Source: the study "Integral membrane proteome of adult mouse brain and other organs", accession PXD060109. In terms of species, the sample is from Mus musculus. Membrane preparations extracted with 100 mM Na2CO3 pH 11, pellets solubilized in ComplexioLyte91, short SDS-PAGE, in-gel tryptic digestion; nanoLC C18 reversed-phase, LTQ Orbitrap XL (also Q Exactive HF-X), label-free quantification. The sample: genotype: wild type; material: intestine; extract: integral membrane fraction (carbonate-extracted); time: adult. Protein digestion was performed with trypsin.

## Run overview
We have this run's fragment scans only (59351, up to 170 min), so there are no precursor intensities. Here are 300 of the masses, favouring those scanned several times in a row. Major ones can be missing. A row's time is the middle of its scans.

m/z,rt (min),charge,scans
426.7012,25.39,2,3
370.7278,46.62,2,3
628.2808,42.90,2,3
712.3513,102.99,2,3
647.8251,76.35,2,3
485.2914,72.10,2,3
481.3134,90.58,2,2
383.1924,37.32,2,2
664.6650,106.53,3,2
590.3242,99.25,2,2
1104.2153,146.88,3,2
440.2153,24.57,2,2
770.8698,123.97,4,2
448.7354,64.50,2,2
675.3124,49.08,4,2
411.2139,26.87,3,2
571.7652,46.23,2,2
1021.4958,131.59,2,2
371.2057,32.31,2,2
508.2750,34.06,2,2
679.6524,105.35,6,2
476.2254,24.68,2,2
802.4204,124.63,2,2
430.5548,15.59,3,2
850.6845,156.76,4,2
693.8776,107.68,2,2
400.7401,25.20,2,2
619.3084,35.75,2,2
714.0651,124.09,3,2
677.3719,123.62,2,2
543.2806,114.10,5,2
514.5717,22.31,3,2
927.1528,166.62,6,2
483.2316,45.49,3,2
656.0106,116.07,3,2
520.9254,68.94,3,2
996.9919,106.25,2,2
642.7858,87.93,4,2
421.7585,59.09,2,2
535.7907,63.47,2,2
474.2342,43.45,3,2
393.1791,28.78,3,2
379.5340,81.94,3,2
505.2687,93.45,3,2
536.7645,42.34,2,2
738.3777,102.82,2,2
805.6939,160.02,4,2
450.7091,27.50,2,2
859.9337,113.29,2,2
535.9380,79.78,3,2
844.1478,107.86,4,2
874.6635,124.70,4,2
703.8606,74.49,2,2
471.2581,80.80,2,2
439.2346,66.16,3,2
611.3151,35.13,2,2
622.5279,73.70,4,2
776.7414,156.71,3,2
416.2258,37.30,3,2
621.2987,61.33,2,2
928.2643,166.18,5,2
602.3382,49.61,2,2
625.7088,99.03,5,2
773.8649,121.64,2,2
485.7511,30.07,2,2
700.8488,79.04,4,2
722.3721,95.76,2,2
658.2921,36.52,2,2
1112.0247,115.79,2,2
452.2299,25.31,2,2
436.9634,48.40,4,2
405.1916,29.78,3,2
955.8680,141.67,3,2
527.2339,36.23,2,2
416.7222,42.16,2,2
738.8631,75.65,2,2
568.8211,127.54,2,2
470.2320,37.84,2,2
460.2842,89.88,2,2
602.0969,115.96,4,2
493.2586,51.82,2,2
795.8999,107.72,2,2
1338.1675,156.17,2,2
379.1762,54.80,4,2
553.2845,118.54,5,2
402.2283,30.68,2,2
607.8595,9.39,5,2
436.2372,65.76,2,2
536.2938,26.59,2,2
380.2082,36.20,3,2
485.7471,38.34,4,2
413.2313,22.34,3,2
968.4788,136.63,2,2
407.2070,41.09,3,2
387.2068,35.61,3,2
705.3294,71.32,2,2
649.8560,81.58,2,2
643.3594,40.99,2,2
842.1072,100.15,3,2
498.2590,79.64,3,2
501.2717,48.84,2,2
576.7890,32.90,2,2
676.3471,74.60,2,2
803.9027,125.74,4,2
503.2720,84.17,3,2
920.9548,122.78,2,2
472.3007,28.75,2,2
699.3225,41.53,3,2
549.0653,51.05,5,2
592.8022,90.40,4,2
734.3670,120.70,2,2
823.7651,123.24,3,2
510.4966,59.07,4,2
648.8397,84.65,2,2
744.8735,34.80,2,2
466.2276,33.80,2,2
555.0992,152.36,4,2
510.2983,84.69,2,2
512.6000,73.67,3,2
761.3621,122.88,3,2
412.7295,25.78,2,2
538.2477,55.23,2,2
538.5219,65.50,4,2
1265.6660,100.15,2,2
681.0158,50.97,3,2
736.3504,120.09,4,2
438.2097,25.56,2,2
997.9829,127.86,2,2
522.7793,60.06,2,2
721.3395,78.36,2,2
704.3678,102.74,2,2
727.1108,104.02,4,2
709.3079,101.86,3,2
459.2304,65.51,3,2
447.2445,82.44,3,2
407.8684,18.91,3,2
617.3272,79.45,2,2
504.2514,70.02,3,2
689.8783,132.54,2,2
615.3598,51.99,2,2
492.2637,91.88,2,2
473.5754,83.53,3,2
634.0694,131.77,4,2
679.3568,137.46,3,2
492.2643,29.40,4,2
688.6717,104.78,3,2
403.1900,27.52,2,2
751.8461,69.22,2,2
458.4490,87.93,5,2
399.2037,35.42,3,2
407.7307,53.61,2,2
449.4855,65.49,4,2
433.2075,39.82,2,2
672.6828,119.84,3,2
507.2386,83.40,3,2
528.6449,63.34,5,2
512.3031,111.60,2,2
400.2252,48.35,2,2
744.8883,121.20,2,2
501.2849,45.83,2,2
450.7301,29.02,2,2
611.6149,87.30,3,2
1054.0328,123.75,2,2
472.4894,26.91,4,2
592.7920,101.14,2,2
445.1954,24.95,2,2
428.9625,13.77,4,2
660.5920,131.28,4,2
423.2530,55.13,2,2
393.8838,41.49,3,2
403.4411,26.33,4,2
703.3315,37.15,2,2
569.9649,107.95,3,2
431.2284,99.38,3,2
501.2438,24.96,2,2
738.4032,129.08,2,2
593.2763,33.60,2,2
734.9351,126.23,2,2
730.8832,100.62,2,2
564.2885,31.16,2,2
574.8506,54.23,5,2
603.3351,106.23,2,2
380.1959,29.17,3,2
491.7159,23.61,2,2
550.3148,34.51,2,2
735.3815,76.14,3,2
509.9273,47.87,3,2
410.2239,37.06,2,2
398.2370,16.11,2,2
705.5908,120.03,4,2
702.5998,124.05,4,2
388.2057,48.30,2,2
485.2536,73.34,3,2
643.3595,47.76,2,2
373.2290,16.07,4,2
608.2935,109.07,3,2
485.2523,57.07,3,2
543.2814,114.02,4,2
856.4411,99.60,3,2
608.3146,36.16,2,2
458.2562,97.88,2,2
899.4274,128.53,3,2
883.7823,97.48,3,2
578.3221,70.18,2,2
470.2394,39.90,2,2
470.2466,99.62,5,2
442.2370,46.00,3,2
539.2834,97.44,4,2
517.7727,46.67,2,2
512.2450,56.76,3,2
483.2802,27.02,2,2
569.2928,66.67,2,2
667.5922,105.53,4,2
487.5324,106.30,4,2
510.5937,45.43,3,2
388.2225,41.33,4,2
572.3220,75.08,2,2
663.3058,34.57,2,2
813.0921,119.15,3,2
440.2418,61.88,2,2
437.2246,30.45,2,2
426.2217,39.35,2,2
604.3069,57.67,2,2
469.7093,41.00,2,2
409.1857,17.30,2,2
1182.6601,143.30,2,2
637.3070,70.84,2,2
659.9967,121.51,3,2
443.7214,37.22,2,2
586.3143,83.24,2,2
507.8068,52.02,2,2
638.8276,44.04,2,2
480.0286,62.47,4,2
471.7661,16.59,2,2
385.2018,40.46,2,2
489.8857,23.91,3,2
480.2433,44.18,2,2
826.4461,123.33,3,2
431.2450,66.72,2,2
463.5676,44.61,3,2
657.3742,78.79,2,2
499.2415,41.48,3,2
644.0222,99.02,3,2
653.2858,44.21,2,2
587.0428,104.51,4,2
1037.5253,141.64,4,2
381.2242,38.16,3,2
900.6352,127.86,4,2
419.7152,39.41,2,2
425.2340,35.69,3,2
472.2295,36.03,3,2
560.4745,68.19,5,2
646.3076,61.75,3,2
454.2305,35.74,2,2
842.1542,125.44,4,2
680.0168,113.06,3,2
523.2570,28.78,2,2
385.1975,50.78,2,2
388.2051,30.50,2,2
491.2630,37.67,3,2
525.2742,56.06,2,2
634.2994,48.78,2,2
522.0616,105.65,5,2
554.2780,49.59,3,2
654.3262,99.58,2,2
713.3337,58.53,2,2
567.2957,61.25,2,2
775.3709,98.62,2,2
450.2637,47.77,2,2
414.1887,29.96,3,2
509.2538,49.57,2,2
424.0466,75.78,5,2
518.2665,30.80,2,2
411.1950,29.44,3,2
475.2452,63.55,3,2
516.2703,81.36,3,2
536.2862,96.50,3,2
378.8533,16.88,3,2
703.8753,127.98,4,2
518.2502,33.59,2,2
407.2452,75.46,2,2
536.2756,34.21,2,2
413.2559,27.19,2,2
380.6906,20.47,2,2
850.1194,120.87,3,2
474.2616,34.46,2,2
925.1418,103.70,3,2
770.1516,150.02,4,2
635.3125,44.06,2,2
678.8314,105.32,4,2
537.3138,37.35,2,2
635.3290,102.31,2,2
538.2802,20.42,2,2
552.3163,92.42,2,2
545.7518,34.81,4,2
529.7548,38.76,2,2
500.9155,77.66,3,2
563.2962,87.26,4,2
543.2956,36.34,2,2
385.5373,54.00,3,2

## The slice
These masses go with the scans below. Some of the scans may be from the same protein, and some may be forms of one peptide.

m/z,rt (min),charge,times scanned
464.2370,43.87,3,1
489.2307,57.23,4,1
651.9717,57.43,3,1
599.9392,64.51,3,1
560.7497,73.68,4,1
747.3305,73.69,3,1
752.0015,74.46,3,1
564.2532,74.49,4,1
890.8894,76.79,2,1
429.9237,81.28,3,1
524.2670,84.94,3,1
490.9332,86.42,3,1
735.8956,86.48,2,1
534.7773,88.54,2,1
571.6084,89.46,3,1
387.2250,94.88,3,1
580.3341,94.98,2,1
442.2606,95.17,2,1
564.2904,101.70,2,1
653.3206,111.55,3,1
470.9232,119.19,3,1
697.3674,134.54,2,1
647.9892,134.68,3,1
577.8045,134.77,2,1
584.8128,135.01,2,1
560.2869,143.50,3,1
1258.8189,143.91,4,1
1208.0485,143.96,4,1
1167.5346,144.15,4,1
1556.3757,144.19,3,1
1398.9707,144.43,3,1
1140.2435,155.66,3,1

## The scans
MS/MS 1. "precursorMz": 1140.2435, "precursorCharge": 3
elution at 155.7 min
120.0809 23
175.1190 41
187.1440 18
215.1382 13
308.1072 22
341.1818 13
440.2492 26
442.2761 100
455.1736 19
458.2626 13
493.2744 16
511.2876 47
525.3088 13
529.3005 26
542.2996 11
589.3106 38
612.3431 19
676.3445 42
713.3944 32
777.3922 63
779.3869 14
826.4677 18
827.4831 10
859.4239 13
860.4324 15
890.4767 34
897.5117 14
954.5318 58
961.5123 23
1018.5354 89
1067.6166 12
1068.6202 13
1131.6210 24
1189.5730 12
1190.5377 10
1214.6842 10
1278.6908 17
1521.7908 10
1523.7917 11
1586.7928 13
Fragment matches:
120.08: imm(F)
175.12: y(1)
187.14: a(2)
215.14: b(2)
308.11: C(+57.02)F internal
341.18: b(4)-H2O
440.25: b(5)-H2O
442.28: y(4)
455.17: C(+57.02)FF internal
458.26: b(5)
511.29: b(6)-H2O
529.30: b(6)
542.30: PSMLL internal
589.31: y(5)
612.34: y(6)-CH4SO
676.34: y(6)
713.39: y(7)-CH4SO
777.39: y(7)
890.48: y(8)
897.51: y(9)-CH4SO
954.53: y(10)-CH4SO
961.51: y(9)
1018.54: y(10)
1067.62: y(11)-CH4SO
1068.62: y(11)-CH4SO isotope
1131.62: y(11)
1214.68: y(12)-CH4SO
1278.69: y(12)
1521.79: y(14)-CH4SO
Candidate peptides:
1. TLGSVAPSMLLC(+57.02)SLSEAIC(+57.02)FFLGALTSM(+15.99)PAVR selected as M+3 0.90

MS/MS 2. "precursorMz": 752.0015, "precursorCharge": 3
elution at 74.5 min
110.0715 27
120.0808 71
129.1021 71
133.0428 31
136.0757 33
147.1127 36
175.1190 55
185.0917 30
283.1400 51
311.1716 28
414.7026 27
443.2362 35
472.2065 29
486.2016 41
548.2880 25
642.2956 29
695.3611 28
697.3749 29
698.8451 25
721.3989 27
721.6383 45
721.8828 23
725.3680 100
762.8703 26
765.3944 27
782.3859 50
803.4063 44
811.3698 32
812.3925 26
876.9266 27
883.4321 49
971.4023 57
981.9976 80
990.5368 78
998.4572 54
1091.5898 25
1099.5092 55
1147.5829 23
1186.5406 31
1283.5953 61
Fragment matches:
110.07: imm(H)
120.08: imm(F)
129.10: y(1)-H2O
133.04: imm(C(cam))
147.11: y(1)
486.20: b(8) 2+
548.29: y(4)
642.30: y(11) 2+
695.36: y(5)
782.39: y(6)
811.37: b(7)
883.43: y(7)
971.40: b(8)
998.46: y(8)
1099.51: y(9)
1186.54: y(10)
1283.60: y(11)
Candidate peptides:
1. GPHKDEFC(+57.02)PSTDTSFNC(+71.04)LK 0.70
2. something unlisted 0.30

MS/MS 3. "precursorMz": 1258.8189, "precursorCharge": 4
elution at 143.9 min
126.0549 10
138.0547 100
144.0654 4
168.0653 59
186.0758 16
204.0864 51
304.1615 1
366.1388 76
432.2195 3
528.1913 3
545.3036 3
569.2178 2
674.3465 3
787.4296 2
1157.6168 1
Fragment matches: -
Candidate peptides: not identified

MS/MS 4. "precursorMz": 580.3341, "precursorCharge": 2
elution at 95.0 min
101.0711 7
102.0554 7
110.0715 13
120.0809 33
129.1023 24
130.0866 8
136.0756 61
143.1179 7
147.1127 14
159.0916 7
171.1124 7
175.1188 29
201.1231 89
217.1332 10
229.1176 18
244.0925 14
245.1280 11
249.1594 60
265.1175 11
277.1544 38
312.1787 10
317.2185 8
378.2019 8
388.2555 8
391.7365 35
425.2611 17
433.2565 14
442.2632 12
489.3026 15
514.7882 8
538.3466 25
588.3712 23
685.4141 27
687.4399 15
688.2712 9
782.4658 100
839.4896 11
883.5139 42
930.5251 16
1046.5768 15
Fragment matches:
110.07: imm(H)
120.08: imm(F)
136.08: imm(Y)
175.12: y(1)
217.13: PF-CO internal
245.13: PF internal
249.16: a(2)
265.12: YT internal
277.15: b(2)
312.18: y(2)
378.20: b(3)
391.74: y(6) 2+
425.26: y(3)
433.26: y(7)-H2O 2+
442.26: y(7) 2+
514.79: y(8)-H2O 2+
538.35: y(4)
685.41: y(5)
782.47: y(6)
883.51: y(7)
1046.58: y(8)
Candidate peptides:
1. IYTPFLLHR 0.99

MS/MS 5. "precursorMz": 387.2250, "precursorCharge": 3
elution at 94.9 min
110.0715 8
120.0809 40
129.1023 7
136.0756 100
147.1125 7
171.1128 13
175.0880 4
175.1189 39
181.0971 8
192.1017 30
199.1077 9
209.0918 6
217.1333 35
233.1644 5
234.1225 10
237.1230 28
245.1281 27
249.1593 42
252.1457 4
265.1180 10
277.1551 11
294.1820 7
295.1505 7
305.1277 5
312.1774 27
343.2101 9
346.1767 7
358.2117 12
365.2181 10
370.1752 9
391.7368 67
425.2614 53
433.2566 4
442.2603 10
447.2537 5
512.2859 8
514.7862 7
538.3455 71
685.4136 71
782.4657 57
The same neutral mass as scan 4, in a different charge state and at about the same time. The peaks in common include scan 4's y(1), y(2), y(3), y(4), y(5), y(6), y(6) 2+ and y(7) 2+.
Fragment matches:
110.07: imm(H)
120.08: imm(F)
136.08: imm(Y)
171.11: TP-CO internal
175.12: y(1)
181.10: TP-H2O internal
199.11: TP internal
217.13: PF-CO internal
237.12: YT-CO internal
245.13: PF internal
249.16: a(2)
265.12: YT internal
277.16: b(2)
295.15: y(2)-NH3
312.18: y(2)
343.21: y(5) 2+
346.18: TPF internal
358.21: PFL internal
391.74: y(6) 2+
425.26: y(3)
433.26: y(7)-H2O 2+
442.26: y(7) 2+
514.79: y(8)-H2O 2+
538.35: y(4)
685.41: y(5)
782.47: y(6)
Candidate peptides:
1. IYTPFLLHR 0.99

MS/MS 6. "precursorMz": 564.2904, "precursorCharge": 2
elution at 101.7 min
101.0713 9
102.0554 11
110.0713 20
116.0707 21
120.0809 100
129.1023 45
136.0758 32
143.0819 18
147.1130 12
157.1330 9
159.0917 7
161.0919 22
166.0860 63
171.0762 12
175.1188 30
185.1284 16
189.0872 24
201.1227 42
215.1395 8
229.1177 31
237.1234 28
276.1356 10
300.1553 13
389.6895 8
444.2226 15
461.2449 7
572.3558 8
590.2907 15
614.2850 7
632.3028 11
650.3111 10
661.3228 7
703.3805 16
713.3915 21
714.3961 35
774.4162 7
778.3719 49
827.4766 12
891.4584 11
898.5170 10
Fragment matches:
101.07: imm(Q)
120.08: imm(F)
157.13: IA-CO internal
161.09: a(2)
166.09: y(1)
171.08: b(2)-H2O
185.13: IA internal
189.09: b(2)
237.12: y(2)
276.14: FQ internal
389.69: b(7) 2+
632.30: b(6)-H2O
650.31: b(6)
778.37: b(7)
891.46: b(8)
Candidate peptides:
1. STADKFQIAF 0.99

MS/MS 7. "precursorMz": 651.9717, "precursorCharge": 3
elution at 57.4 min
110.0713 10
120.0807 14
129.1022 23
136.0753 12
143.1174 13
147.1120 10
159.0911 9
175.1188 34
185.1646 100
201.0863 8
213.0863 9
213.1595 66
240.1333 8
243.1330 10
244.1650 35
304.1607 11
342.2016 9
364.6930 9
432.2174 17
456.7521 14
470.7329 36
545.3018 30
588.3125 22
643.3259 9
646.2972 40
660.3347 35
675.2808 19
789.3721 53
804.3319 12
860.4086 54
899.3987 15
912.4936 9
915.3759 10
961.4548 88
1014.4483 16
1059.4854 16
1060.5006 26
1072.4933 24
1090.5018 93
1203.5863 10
Fragment matches:
120.08: imm(F)
175.12: y(1)
364.69: b(6) 2+
470.73: b(8) 2+
646.30: precursor-NH3 3+
899.40: y(15) 2+
915.38: y(7)
1014.45: y(8)
Candidate peptides:
1. RQEASRPDVVC(+57.02)C(+57.02)FSSR 0.90

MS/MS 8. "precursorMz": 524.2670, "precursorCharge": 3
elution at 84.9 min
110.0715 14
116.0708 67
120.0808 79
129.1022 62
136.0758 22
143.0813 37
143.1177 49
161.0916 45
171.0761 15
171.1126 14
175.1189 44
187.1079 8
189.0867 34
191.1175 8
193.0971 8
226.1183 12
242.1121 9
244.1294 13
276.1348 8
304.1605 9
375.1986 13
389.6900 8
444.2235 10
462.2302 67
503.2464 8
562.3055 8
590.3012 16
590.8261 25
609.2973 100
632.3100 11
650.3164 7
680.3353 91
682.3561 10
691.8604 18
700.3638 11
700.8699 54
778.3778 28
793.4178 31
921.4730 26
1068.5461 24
Relative to scan 6, the neutral mass is about 443.21 Da heavier. Shared peaks include that scan's b(2), b(6), b(7) and b(7) 2+. Shifted by that mass: that scan's y(1) to 609.30 (y(5) here), y(2) to 680.34 (y(6) here).
Fragment matches:
120.08: imm(F)
161.09: a(2)
171.08: b(2)-H2O
175.12: y(1)
189.09: b(2)
242.11: b(3)-H2O
244.13: DK internal
276.13: FQ internal
304.16: y(2)
375.20: y(3)
389.69: b(7) 2+
444.22: y(4)-H2O
462.23: y(4)
503.25: b(5)
609.30: y(5)
632.31: b(6)-H2O
650.32: b(6)
680.34: y(6)
691.86: y(12) 2+
778.38: b(7)
793.42: y(7)
921.47: y(8)
1068.55: y(9)
Candidate peptides:
1. STADKFQIAFSAER 0.99

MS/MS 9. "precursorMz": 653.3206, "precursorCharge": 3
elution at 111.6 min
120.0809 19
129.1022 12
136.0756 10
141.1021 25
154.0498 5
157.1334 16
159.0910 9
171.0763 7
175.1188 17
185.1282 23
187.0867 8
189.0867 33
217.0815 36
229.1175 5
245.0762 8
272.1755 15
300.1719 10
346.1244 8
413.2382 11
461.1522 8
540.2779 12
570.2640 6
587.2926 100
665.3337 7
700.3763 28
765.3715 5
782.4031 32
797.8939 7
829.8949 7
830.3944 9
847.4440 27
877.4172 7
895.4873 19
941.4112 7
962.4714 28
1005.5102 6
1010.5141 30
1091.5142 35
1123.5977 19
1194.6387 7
Fragment matches:
120.08: imm(F)
159.09: imm(W)
175.12: y(1)
272.18: a(2)
300.17: b(2)
665.33: y(5)
765.37: y(12) 2+
797.89: y(13)-CH4SO 2+
829.89: y(13) 2+
830.39: y(13) 2+ isotope
877.42: y(7)-CH4SO
941.41: y(7)
1005.51: y(8)-CH4SO
Candidate peptides:
1. LWEEAFLKEM(+15.99)QSFQR 0.90
Apparently also in the isolation window: SEEDFLPWER (2+, m/z 654.30): b(2) 217.08, b(3) 346.12, b(4) 461.15, y(4) 587.29, y(5) 700.38, y(6) 847.44, y(7) 962.47, y(8) 1091.51

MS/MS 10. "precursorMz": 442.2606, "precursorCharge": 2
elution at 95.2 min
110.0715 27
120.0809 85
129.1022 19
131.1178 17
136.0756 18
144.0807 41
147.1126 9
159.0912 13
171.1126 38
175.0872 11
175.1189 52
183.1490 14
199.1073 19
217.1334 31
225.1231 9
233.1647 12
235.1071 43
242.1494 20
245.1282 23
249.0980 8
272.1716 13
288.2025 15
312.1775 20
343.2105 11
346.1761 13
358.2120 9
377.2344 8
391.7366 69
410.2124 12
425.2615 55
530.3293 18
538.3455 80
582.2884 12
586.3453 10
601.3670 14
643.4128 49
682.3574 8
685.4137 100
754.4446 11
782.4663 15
Against scan 5, the neutral mass is about 276.15 Da lighter. Shared peaks include scan 5's y(1), y(2), y(3), y(4), y(5), y(5) 2+, y(6) and y(6) 2+.
Fragment matches:
110.07: imm(H)
120.08: imm(F)
171.11: a(2)
175.12: y(1)
199.11: b(2)
217.13: PF-CO internal
245.13: PF internal
312.18: y(2)
343.21: y(5) 2+
346.18: b(3)
358.21: PFL internal
391.74: y(6) 2+
425.26: y(3)
538.35: y(4)
685.41: y(5)
782.47: y(6)
Candidate peptides:
1. TPFLLHR 0.99

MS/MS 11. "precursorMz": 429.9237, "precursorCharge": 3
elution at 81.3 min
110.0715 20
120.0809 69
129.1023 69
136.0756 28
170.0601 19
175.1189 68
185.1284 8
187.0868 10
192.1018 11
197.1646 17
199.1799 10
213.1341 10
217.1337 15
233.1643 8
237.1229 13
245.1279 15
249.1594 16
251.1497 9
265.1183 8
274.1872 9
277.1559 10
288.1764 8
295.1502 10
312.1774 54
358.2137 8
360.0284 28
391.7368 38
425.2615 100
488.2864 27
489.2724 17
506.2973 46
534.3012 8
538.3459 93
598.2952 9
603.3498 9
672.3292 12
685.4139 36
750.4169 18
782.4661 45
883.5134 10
Compared with scan 4, the neutral mass is about 128.10 Da heavier. The peaks in common include scan 4's y(1), y(2), y(3), y(4), y(5), y(6), y(6) 2+ and y(7). Shifted by that mass: scan 4's b(3) to 506.30 (b(4) here).
Fragment matches:
110.07: imm(H)
120.08: imm(F)
136.08: imm(Y)
175.12: y(1)
213.13: y(3) 2+
217.13: PF-CO internal
237.12: YT-CO internal
245.13: PF internal
249.16: IY-CO internal
251.15: LH internal
265.12: YT internal
277.16: IY internal
295.15: y(2)-NH3
312.18: y(2)
358.21: PFL internal
391.74: y(6) 2+
425.26: y(3)
488.29: b(4)-H2O
489.27: b(4)-NH3
506.30: b(4)
538.35: y(4)
603.35: b(5)
685.41: y(5)
750.42: b(6)
782.47: y(6)
883.51: y(7)
Candidate peptides:
1. KIYTPFLLHR 0.99

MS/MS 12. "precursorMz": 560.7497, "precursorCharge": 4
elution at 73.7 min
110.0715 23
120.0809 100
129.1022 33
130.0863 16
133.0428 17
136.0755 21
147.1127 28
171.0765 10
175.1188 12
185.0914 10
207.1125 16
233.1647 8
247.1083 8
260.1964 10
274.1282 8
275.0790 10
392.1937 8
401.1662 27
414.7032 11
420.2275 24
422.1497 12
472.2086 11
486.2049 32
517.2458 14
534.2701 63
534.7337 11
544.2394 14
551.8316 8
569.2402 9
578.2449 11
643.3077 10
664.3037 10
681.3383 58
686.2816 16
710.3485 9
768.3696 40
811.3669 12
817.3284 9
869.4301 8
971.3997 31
Fragment matches:
110.07: imm(H)
120.08: imm(F)
129.10: y(1)-H2O
130.09: y(1)-NH3
133.04: imm(C(cam))
147.11: y(1)
185.09: PS internal
260.20: y(2)
274.13: b(3)-H2O
275.08: NC(+57.02) internal
401.17: PSTD internal
422.15: FNC(+57.02) internal
486.20: b(8) 2+
517.25: b(5)-H2O
534.27: y(4)
534.73: b(9) 2+
569.24: b(10)-H2O 2+
578.24: b(10) 2+
664.30: b(6)
681.34: y(5)
686.28: b(12) 2+
768.37: y(6)
811.37: b(7)
971.40: b(8)
Candidate peptides:
1. GPHKDEFC(+57.02)PSTDTSFNC(+57.02)LK 0.99

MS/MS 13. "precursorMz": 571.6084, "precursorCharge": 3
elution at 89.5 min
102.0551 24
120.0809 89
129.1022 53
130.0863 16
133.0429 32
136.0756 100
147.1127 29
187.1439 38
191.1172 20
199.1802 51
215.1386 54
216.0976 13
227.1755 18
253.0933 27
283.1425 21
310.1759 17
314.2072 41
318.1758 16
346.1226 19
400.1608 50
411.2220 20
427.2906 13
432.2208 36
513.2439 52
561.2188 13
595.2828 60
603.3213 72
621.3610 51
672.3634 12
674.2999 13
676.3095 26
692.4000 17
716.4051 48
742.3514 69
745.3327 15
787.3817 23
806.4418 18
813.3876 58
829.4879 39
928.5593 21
Fragment matches:
120.08: imm(F)
129.10: y(1)-H2O
130.09: y(1)-NH3
133.04: imm(C(cam))
136.08: imm(Y)
147.11: y(1)
253.09: b(2)
283.14: NAP internal
310.18: y(2)
400.16: b(3)
411.22: y(3)
513.24: b(4)
621.36: y(5)
676.31: b(5)
692.40: y(6)
806.44: y(7)
Candidate peptides:
1. DHFLYC(+57.02)ANAPLTYK 0.99
Apparently also in the isolation window: TLVLIGASGVGR (2+, m/z 571.85): b(2) 215.14, b(3) 314.21, b(4) 427.29, y(7) 603.32, y(8) 716.41, y(9) 829.49, y(10) 928.56

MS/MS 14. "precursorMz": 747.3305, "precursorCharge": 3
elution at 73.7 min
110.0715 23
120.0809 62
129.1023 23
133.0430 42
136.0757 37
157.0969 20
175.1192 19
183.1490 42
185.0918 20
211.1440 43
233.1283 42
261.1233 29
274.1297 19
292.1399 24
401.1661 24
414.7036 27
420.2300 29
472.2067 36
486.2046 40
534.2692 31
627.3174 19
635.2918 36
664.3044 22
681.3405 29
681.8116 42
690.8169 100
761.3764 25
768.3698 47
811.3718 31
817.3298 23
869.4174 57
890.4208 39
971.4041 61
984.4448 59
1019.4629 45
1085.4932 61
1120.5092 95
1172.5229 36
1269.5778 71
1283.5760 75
The same neutral mass as scan 12, at another charge and at about the same time. Recurring here: scan 12's b(6), b(7), b(8), b(8) 2+, y(4), y(5) and y(6).
Fragment matches:
110.07: imm(H)
120.08: imm(F)
129.10: y(1)-H2O
133.04: imm(C(cam))
157.10: PS-CO internal
185.09: PS internal
274.13: b(3)-H2O
292.14: b(3)
401.17: PSTD internal
420.23: b(4)
486.20: b(8) 2+
534.27: y(4)
635.29: y(11) 2+
664.30: b(6)
681.34: y(5)
768.37: y(6)
811.37: b(7)
869.42: y(7)
971.40: b(8)
984.44: y(8)
1085.49: y(9)
1172.52: y(10)
1269.58: y(11)
Candidate peptides:
1. GPHKDEFC(+57.02)PSTDTSFNC(+57.02)LK 0.99
Apparently also in the isolation window: LPYTEEEEQLSR (2+, m/z 747.36): y(1) 175.12, b(2) 211.14, y(6) 761.38, y(7) 890.42, y(8) 1019.46, y(9) 1120.51, y(10) 1283.58

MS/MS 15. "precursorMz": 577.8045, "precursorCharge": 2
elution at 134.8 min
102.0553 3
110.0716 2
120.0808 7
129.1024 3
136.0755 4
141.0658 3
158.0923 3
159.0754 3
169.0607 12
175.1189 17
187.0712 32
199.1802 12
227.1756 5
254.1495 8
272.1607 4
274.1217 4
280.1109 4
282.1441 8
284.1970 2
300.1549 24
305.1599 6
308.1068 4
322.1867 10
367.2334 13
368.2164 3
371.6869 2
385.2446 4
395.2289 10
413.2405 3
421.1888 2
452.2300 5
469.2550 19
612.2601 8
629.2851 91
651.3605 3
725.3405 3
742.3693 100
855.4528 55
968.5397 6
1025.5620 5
Fragment matches:
102.06: a(1)
120.08: imm(F)
158.09: y(1)-NH3
159.08: a(2)
169.06: b(2)-H2O
175.12: y(1)
187.07: b(2)
199.18: LL-CO internal
227.18: LL internal
272.16: a(3)
274.12: LC(+57.02) internal
280.11: C(+57.02)F-CO internal
282.14: b(3)-H2O
284.20: GLL internal
300.15: b(3)
305.16: y(2)-NH3
308.11: C(+57.02)F internal
322.19: y(2)
371.69: y(5) 2+
385.24: a(4)
395.23: b(4)-H2O
413.24: b(4)
421.19: LC(+57.02)F internal
452.23: y(3)-NH3
469.26: y(3)
612.26: y(4)-NH3
629.29: y(4)
725.34: y(5)-NH3
742.37: y(5)
855.45: y(6)
968.54: y(7)
1025.56: y(8)
Candidate peptides:
1. EGLLLC(+57.02)FFR 0.99

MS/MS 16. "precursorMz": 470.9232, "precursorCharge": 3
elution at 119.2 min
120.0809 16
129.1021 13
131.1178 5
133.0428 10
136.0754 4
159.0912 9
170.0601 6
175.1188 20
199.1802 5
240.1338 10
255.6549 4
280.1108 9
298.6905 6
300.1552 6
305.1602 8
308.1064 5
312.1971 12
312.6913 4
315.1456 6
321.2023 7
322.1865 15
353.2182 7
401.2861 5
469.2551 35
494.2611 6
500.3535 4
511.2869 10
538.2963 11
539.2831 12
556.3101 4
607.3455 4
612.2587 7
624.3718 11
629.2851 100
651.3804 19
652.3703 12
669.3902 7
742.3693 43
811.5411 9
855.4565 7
Relative to scan 15, this peptide measures about 256.15 Da heavier. The peaks in common include scan 15's y(1), y(2), y(3), y(4), y(5) and y(6). Shifted by that mass: scan 15's b(3) to 556.31 (b(5) here), b(4) to 669.39 (b(6) here).
Fragment matches:
120.08: b(2)-H2O 2+
133.04: imm(C(cam))
175.12: y(1)
240.13: b(2)-NH3
280.11: C(+57.02)F-CO internal
300.16: EGL internal
305.16: y(2)-NH3
308.11: C(+57.02)F internal
315.15: y(4) 2+
322.19: y(2)
469.26: y(3)
538.30: b(5)-H2O
539.28: b(5)-NH3
556.31: b(5)
612.26: y(4)-NH3
629.29: y(4)
651.38: b(6)-H2O
652.37: b(6)-NH3
669.39: b(6)
742.37: y(5)
855.46: y(6)
Candidate peptides:
1. QKEGLLLC(+57.02)FFR 0.99

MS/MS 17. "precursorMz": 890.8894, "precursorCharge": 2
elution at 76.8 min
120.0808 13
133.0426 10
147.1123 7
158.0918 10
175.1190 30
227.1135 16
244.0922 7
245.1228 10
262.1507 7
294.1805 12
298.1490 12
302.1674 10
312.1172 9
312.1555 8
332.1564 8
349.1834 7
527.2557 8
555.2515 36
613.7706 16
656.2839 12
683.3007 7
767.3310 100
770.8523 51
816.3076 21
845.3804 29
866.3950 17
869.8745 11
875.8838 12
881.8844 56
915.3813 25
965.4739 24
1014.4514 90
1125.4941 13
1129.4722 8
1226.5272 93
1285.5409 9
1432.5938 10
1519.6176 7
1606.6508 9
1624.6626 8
Compared with scan 7, the neutral mass is about 173.13 Da lighter. Recurring here: that scan's y(1), y(7) and y(8).
Fragment matches:
120.08: imm(F)
133.04: imm(C(cam))
158.09: y(1)-NH3
175.12: y(1)
245.12: y(2)-NH3
262.15: y(2)
312.12: b(3)
312.16: PDV internal
332.16: y(3)-NH3
349.18: y(3)
527.26: a(5)
555.25: b(5)
613.77: y(10) 2+
656.28: y(5)
683.30: y(11)-NH3 2+
767.33: b(7)
770.85: y(13) 2+
816.31: y(6)
866.40: b(8)
881.88: precursor-H2O 2+
915.38: y(7)
965.47: b(9)
1014.45: y(8)
1125.49: b(10)
1129.47: y(9)
1226.53: y(10)
1285.54: b(11)
1432.59: b(12)
1519.62: b(13)
1606.65: b(14)
Candidate peptides:
1. (-17.03)-QEASRPDVVC(+57.02)C(+57.02)FSSR 0.99

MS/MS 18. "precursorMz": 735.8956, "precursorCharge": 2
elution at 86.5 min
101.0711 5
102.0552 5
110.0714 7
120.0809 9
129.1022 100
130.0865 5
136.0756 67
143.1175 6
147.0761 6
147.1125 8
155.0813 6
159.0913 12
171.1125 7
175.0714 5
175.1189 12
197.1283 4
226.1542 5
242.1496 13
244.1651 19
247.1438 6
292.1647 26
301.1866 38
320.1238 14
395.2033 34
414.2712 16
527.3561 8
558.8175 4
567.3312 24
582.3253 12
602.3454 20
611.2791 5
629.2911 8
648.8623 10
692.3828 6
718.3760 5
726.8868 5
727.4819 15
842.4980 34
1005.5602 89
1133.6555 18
Fragment matches:
129.10: y(1)-H2O
130.09: y(1)-NH3
136.08: imm(Y)
143.12: LG-CO internal
147.08: a(2)
147.11: y(1)
155.08: GP internal
171.11: LG internal
175.07: b(2)
226.15: y(2)-H2O
244.17: y(2)
292.16: YK internal
301.19: y(3)
320.12: b(3)-H2O
414.27: y(4)
527.36: y(5)
558.82: y(10)-NH3 2+
567.33: y(10) 2+
611.28: b(5)-H2O
629.29: b(5)
648.86: y(11) 2+
692.38: y(12) 2+
726.89: precursor-H2O 2+
842.50: y(8)
1005.56: y(9)
1133.66: y(10)
Candidate peptides:
1. SSYKYDSLLLGPK 0.99

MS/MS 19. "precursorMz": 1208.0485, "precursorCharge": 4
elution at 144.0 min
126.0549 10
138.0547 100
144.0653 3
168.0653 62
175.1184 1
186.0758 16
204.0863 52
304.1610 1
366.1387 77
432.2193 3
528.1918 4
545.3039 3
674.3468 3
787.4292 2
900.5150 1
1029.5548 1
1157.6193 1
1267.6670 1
Fragment matches: -
Candidate peptides: none found

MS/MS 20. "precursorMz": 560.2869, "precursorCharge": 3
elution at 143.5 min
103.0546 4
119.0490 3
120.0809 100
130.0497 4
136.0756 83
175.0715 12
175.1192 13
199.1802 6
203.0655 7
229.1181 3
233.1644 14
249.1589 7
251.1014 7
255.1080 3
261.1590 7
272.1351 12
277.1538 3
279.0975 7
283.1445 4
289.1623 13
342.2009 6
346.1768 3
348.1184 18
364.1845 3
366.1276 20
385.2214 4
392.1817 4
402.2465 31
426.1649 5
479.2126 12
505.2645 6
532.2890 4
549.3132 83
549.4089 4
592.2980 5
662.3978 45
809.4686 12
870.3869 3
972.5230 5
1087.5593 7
Fragment matches:
120.08: imm(F)
136.08: imm(Y)
175.07: a(2)
175.12: y(1)
203.07: b(2)
229.12: ID internal
233.16: FL-CO internal
249.16: YL-CO internal
251.10: SY internal
261.16: FL internal
272.14: y(2)-NH3
277.15: YL internal
279.10: DY internal
289.16: y(2)
342.20: LID internal
346.18: SYL-H2O internal
348.12: b(3)-H2O
364.18: SYL internal
366.13: b(3)
385.22: y(3)-NH3
392.18: IDY internal
402.25: y(3)
426.16: DYF internal
479.21: b(4)
505.26: YLID internal
532.29: y(4)-NH3
549.31: y(4)
592.30: b(5)
662.40: y(5)
809.47: y(6)
870.39: b(7)
972.52: y(7)
1087.56: y(8)
Candidate peptides:
1. DSYLIDYFLFLNR 0.99

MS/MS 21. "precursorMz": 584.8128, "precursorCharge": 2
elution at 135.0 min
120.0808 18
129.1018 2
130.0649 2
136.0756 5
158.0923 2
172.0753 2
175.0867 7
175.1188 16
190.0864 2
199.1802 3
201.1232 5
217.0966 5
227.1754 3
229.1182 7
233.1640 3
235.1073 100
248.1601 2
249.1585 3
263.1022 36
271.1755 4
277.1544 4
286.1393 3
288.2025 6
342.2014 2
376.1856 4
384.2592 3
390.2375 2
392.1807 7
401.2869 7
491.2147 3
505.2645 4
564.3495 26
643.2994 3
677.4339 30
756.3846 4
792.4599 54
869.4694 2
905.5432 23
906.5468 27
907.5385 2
Fragment matches:
120.08: imm(F)
158.09: y(1)-NH3
175.12: y(1)
643.30: y(4)
756.38: y(5)
869.47: y(6)
Candidate peptides:
1. EGLLLC(+71.04)FFR 0.40
2. something unlisted 0.60

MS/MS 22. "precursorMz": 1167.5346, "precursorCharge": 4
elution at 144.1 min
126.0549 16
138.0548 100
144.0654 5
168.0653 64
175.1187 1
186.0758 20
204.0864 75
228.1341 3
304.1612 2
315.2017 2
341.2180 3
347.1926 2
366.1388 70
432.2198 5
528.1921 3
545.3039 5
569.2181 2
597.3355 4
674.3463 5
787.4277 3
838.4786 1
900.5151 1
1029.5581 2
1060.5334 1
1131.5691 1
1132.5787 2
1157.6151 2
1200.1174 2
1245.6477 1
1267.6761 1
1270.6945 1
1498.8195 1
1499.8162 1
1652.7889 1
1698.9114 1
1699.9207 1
Fragment matches: -
Candidate peptides: unidentified

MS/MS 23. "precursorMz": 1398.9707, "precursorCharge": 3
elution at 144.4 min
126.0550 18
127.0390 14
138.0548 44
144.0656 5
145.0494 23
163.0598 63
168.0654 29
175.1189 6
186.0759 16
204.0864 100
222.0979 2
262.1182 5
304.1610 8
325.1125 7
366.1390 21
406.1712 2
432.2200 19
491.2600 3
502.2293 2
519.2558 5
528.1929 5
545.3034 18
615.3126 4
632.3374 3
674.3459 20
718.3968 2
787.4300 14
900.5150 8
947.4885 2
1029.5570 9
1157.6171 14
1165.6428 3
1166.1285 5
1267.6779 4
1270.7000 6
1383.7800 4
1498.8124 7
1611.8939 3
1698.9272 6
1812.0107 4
Fragment matches: -
Candidate peptides: unidentified

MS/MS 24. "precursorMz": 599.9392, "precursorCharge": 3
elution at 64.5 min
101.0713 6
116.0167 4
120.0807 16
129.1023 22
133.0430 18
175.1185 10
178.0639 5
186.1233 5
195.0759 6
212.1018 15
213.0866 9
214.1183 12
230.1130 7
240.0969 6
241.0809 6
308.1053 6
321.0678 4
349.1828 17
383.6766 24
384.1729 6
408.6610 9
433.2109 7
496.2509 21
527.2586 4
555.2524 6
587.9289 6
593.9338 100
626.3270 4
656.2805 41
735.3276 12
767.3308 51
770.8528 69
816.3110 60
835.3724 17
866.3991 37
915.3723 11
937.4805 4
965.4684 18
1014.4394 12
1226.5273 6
Compared with scan 17, this peptide measures about 17.03 Da heavier. The peaks in common include scan 17's y(1), y(3), y(5), y(6), y(7), y(8), y(10) and y(13) 2+.
Fragment matches:
101.07: a(1)
120.08: imm(F)
133.04: imm(C(cam))
175.12: y(1)
213.09: PD internal
230.11: a(2)
240.10: b(2)-H2O
241.08: b(2)-NH3
308.11: C(+57.02)F internal
321.07: C(+57.02)C(+57.02) internal
349.18: y(3)
383.68: b(7)-H2O 2+
384.17: b(7)-NH3 2+
408.66: y(6) 2+
433.21: b(8)-H2O 2+
496.25: y(4)
555.25: b(5)-NH3
593.93: precursor-H2O 3+
656.28: y(5)
735.33: y(12) 2+
767.33: b(7)-NH3
770.85: y(13) 2+
816.31: y(6)
835.37: y(14) 2+
866.40: b(8)-NH3
915.37: y(7)
965.47: b(9)-NH3
1014.44: y(8)
1226.53: y(10)
Candidate peptides:
1. QEASRPDVVC(+57.02)C(+57.02)FSSR 0.99

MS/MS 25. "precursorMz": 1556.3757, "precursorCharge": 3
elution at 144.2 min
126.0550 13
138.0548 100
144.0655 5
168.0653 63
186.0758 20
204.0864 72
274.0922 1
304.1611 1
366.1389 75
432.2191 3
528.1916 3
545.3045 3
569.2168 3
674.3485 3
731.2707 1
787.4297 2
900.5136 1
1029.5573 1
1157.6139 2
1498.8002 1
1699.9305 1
Fragment matches: -
Candidate peptides: no peptide assigned

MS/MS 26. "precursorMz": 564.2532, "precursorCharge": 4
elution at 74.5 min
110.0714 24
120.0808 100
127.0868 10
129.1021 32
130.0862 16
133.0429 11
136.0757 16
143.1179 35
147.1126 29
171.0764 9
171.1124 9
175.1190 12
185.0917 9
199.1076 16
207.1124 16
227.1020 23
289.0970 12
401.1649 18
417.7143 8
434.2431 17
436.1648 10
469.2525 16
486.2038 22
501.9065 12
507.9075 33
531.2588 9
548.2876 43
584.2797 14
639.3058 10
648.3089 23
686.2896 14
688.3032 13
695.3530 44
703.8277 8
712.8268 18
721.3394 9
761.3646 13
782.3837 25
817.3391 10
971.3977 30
Fragment matches:
110.07: imm(H)
120.08: imm(F)
127.09: a(2)
129.10: y(1)-H2O
130.09: y(1)-NH3
133.04: imm(C(cam))
147.11: y(1)
185.09: PS internal
289.10: NC(+71.04) internal
401.16: PSTD internal
434.24: y(3)
436.16: FNC(+71.04) internal
486.20: b(8) 2+
531.26: y(4)-NH3
548.29: y(4)
686.29: b(12) 2+
695.35: y(5)
782.38: y(6)
971.40: b(8)
Candidate peptides:
1. GPHKDEFC(+57.02)PSTDTSFNC(+71.04)LK 0.40
2. something unlisted 0.60

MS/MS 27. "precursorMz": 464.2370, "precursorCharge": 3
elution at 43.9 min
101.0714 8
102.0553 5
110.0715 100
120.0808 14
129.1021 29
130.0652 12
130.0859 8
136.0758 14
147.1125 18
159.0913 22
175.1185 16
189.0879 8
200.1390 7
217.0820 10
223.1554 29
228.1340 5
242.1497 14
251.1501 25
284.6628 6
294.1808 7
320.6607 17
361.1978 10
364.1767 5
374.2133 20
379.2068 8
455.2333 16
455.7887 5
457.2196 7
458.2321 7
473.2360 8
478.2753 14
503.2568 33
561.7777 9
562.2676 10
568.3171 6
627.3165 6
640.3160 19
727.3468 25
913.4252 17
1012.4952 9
Fragment matches:
101.07: imm(Q)
102.06: imm(E)
110.07: imm(H)
159.09: imm(W)
175.12: y(1)
200.14: QV-CO internal
223.16: a(2)
228.13: QV internal
242.15: LQ internal
251.15: b(2)
320.66: y(5) 2+
361.20: b(3)-H2O
364.18: y(6) 2+
374.21: y(3)
379.21: b(3)
457.22: y(7) 2+
458.23: precursor-H2O 3+
478.28: b(4)
503.26: y(4)
561.78: y(9)-H2O 2+
562.27: y(9)-NH3 2+
627.32: y(10) 2+
640.32: y(5)
727.35: y(6)
913.43: y(7)
1012.50: y(8)
Candidate peptides:
1. HLQVWSHEAQR 0.99

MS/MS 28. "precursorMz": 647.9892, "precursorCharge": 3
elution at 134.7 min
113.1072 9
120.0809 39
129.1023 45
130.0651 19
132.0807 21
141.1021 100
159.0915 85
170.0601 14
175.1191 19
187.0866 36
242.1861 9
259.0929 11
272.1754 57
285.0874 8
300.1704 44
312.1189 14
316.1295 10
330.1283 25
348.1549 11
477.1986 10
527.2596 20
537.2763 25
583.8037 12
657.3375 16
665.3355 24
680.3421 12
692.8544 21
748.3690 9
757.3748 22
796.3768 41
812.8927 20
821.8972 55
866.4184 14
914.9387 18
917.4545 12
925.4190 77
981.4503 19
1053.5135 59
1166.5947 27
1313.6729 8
Against scan 9, the neutral mass is about 15.99 Da lighter. Shared peaks include scan 9's b(2), y(1) and y(5). Shifted by that mass, divided by the ion's charge: that scan's y(7) to 925.42, y(12) 2+ to 757.37, y(13) 2+ to 821.90.
Fragment matches:
120.08: imm(F)
159.09: imm(W)
175.12: y(1)
242.19: LK internal
259.09: EE internal
272.18: a(2)
300.17: b(2)
312.12: EEA-H2O internal
316.13: WE internal
330.13: EEA internal
348.15: EAF internal
477.20: EEAF internal
527.26: y(8) 2+
537.28: y(4)
583.80: y(9) 2+
657.34: y(10) 2+
665.34: y(5)
692.85: y(11) 2+
748.37: y(12)-H2O 2+
757.37: y(12) 2+
796.38: y(6)
812.89: y(13)-H2O 2+
821.90: y(13) 2+
914.94: y(14) 2+
925.42: y(7)
1053.51: y(8)
1166.59: y(9)
1313.67: y(10)
Candidate peptides:
1. LWEEAFLKEMQSFQR 0.99

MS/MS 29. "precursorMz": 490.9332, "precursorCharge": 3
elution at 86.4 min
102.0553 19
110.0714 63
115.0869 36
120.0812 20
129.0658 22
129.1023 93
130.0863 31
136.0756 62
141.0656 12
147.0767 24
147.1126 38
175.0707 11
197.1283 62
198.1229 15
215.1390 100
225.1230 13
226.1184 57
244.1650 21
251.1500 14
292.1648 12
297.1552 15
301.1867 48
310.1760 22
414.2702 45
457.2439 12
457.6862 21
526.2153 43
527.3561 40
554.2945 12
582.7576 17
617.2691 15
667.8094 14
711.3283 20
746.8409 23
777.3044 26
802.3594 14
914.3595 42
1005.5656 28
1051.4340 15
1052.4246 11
Same neutral mass as scan 18, in a different charge state and at about the same time. Recurring here: scan 18's b(2), y(1), y(2), y(3), y(4), y(5) and y(9).
Fragment matches:
129.10: y(1)-H2O
130.09: y(1)-NH3
136.08: imm(Y)
147.08: a(2)
147.11: y(1)
175.07: b(2)
244.17: y(2)
301.19: y(3)
414.27: y(4)
527.36: y(5)
1005.57: y(9)
Candidate peptides:
1. SSYKYDSLLLGPK 0.99

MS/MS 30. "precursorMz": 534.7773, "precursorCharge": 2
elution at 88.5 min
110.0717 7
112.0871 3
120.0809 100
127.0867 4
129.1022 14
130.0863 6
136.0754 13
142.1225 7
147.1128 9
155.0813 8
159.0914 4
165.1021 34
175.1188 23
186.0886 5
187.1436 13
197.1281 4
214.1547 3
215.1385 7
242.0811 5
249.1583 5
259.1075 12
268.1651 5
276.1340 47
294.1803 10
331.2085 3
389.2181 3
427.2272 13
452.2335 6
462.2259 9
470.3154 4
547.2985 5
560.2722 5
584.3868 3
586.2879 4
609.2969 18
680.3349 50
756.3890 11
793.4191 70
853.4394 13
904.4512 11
Compared with scan 8, the neutral mass is about 502.24 Da lighter. Shared peaks include that scan's y(1), y(4), y(5), y(6) and y(7). Moved by the same mass: scan 8's b(7) to 276.13 (b(2) here).
Fragment matches:
112.09: imm(R-NH3)
120.08: imm(F)
175.12: y(1)
259.11: b(2)-NH3
276.13: b(2)
389.22: b(3)
452.23: y(8)-H2O 2+
462.23: y(4)
609.30: y(5)
680.33: y(6)
793.42: y(7)
904.45: y(8)-NH3
Candidate peptides:
1. FQIAFSAER 0.99

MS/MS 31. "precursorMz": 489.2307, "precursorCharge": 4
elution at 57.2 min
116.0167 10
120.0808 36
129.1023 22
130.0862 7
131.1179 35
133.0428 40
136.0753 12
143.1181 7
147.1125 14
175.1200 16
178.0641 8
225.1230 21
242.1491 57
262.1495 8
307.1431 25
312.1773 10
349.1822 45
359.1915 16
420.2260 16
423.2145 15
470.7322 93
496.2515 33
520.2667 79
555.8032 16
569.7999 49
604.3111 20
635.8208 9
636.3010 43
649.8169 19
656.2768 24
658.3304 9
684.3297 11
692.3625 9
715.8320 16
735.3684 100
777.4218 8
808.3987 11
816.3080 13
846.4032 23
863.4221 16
Relative to scan 24, the neutral mass is about 156.10 Da heavier. Recurring here: that scan's y(1), y(3), y(4), y(5) and y(6).
Fragment matches:
120.08: imm(F)
133.04: imm(C(cam))
175.12: y(1)
262.15: y(2)
349.18: y(3)
470.73: b(8) 2+
496.25: y(4)
520.27: b(9) 2+
569.80: b(10) 2+
649.82: b(11) 2+
656.28: y(5)
808.40: b(7)-NH3
816.31: y(6)
Candidate peptides:
1. RQEASRPDVVC(+57.02)C(+57.02)FSSR 0.99

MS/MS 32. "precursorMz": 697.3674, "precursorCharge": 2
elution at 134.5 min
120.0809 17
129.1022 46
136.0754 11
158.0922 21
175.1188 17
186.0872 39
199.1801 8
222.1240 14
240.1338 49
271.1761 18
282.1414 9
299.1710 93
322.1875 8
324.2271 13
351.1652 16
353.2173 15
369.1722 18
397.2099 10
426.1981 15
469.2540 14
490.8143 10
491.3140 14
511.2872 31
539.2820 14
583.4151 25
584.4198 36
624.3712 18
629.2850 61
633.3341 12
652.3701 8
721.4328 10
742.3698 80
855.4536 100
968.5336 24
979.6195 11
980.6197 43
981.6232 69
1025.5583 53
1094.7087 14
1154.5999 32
Relative to scan 16, this peptide measures about 17.03 Da lighter. Recurring here: scan 16's y(1), y(2), y(3), y(4), y(5) and y(6). Shifted by that mass: scan 16's b(5) to 539.28, b(6) to 652.37.
Fragment matches:
120.08: imm(F)
158.09: y(1)-NH3
175.12: y(1)
222.12: b(2)-H2O
240.13: b(2)
322.19: y(2)
351.17: b(3)-H2O
369.17: b(3)
426.20: b(4)
469.25: y(3)
511.29: a(5)
539.28: b(5)
624.37: a(6)
629.29: y(4)
633.33: y(10)-NH3 2+
652.37: b(6)
742.37: y(5)
855.45: y(6)
968.53: y(7)
1025.56: y(8)
1154.60: y(9)
Candidate peptides:
1. (-17.03)-QKEGLLLC(+57.02)FFR 0.99

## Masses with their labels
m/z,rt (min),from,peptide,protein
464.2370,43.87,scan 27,HLQVWSHEAQR,Npc1l1
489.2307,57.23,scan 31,RQEASRPDVVC(+57.02)C(+57.02)FSSR,Npc1l1
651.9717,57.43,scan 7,RQEASRPDVVC(+57.02)C(+57.02)FSSR,Npc1l1
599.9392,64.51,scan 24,QEASRPDVVC(+57.02)C(+57.02)FSSR,Npc1l1
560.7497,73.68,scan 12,GPHKDEFC(+57.02)PSTDTSFNC(+57.02)LK,Npc1l1
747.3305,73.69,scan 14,GPHKDEFC(+57.02)PSTDTSFNC(+57.02)LK,Npc1l1
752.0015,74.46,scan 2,GPHKDEFC(+57.02)PSTDTSFNC(+71.04)LK (uncertain),"Npc1l1, if the peptide is right"
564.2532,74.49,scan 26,GPHKDEFC(+57.02)PSTDTSFNC(+71.04)LK (only a guess),"Npc1l1, if the peptide is right"
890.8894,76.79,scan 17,(-17.03)-QEASRPDVVC(+57.02)C(+57.02)FSSR,Npc1l1
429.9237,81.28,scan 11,KIYTPFLLHR,Npc1l1
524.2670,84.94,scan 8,STADKFQIAFSAER,Npc1l1
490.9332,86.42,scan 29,SSYKYDSLLLGPK,Npc1l1
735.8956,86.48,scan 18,SSYKYDSLLLGPK,Npc1l1
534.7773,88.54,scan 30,FQIAFSAER,Npc1l1
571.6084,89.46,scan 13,DHFLYC(+57.02)ANAPLTYK,Npc1l1
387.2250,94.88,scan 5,IYTPFLLHR,Npc1l1
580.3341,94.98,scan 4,IYTPFLLHR,Npc1l1
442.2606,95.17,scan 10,TPFLLHR,Npc1l1 (or a close relative)
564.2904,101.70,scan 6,STADKFQIAF,Npc1l1
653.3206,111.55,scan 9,LWEEAFLKEM(+15.99)QSFQR,Npc1l1
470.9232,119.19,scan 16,QKEGLLLC(+57.02)FFR,Npc1l1
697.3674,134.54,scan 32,(-17.03)-QKEGLLLC(+57.02)FFR,Npc1l1
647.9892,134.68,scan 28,LWEEAFLKEMQSFQR,Npc1l1
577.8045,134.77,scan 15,EGLLLC(+57.02)FFR,Npc1l1
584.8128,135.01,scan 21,EGLLLC(+71.04)FFR (only a guess),"Npc1l1, if the peptide is right"
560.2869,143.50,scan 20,DSYLIDYFLFLNR,Npc1l1
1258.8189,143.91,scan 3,unassigned,-
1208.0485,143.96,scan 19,unassigned,-
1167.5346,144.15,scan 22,unassigned,-
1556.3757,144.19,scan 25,unassigned,-
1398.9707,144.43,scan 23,unassigned,-
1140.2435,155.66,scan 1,TLGSVAPSMLLC(+57.02)SLSEAIC(+57.02)FFLGALTSM(+15.99)PAVR selected as M+3,Npc1l1

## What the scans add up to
- Scans 1, 4, 5, 6, 7, 8, 9, 10, 11, 12, 13, 14, 15, 16, 17, 18, 20, 24, 27, 28, 29, 30, 31 and 32: 17 peptides of NPC1-like intracellular cholesterol transporter 1 (Npc1l1, Q6T3U4). These scans cover residues 418-430, 453-463, 520-533, 591-619, 739-770, 801-816, 823-843, 880-892 and 974-992 of its 1333 residues. 1 of the peptides could also come from a close relative. Scans 2, 21 and 26 may belong here too.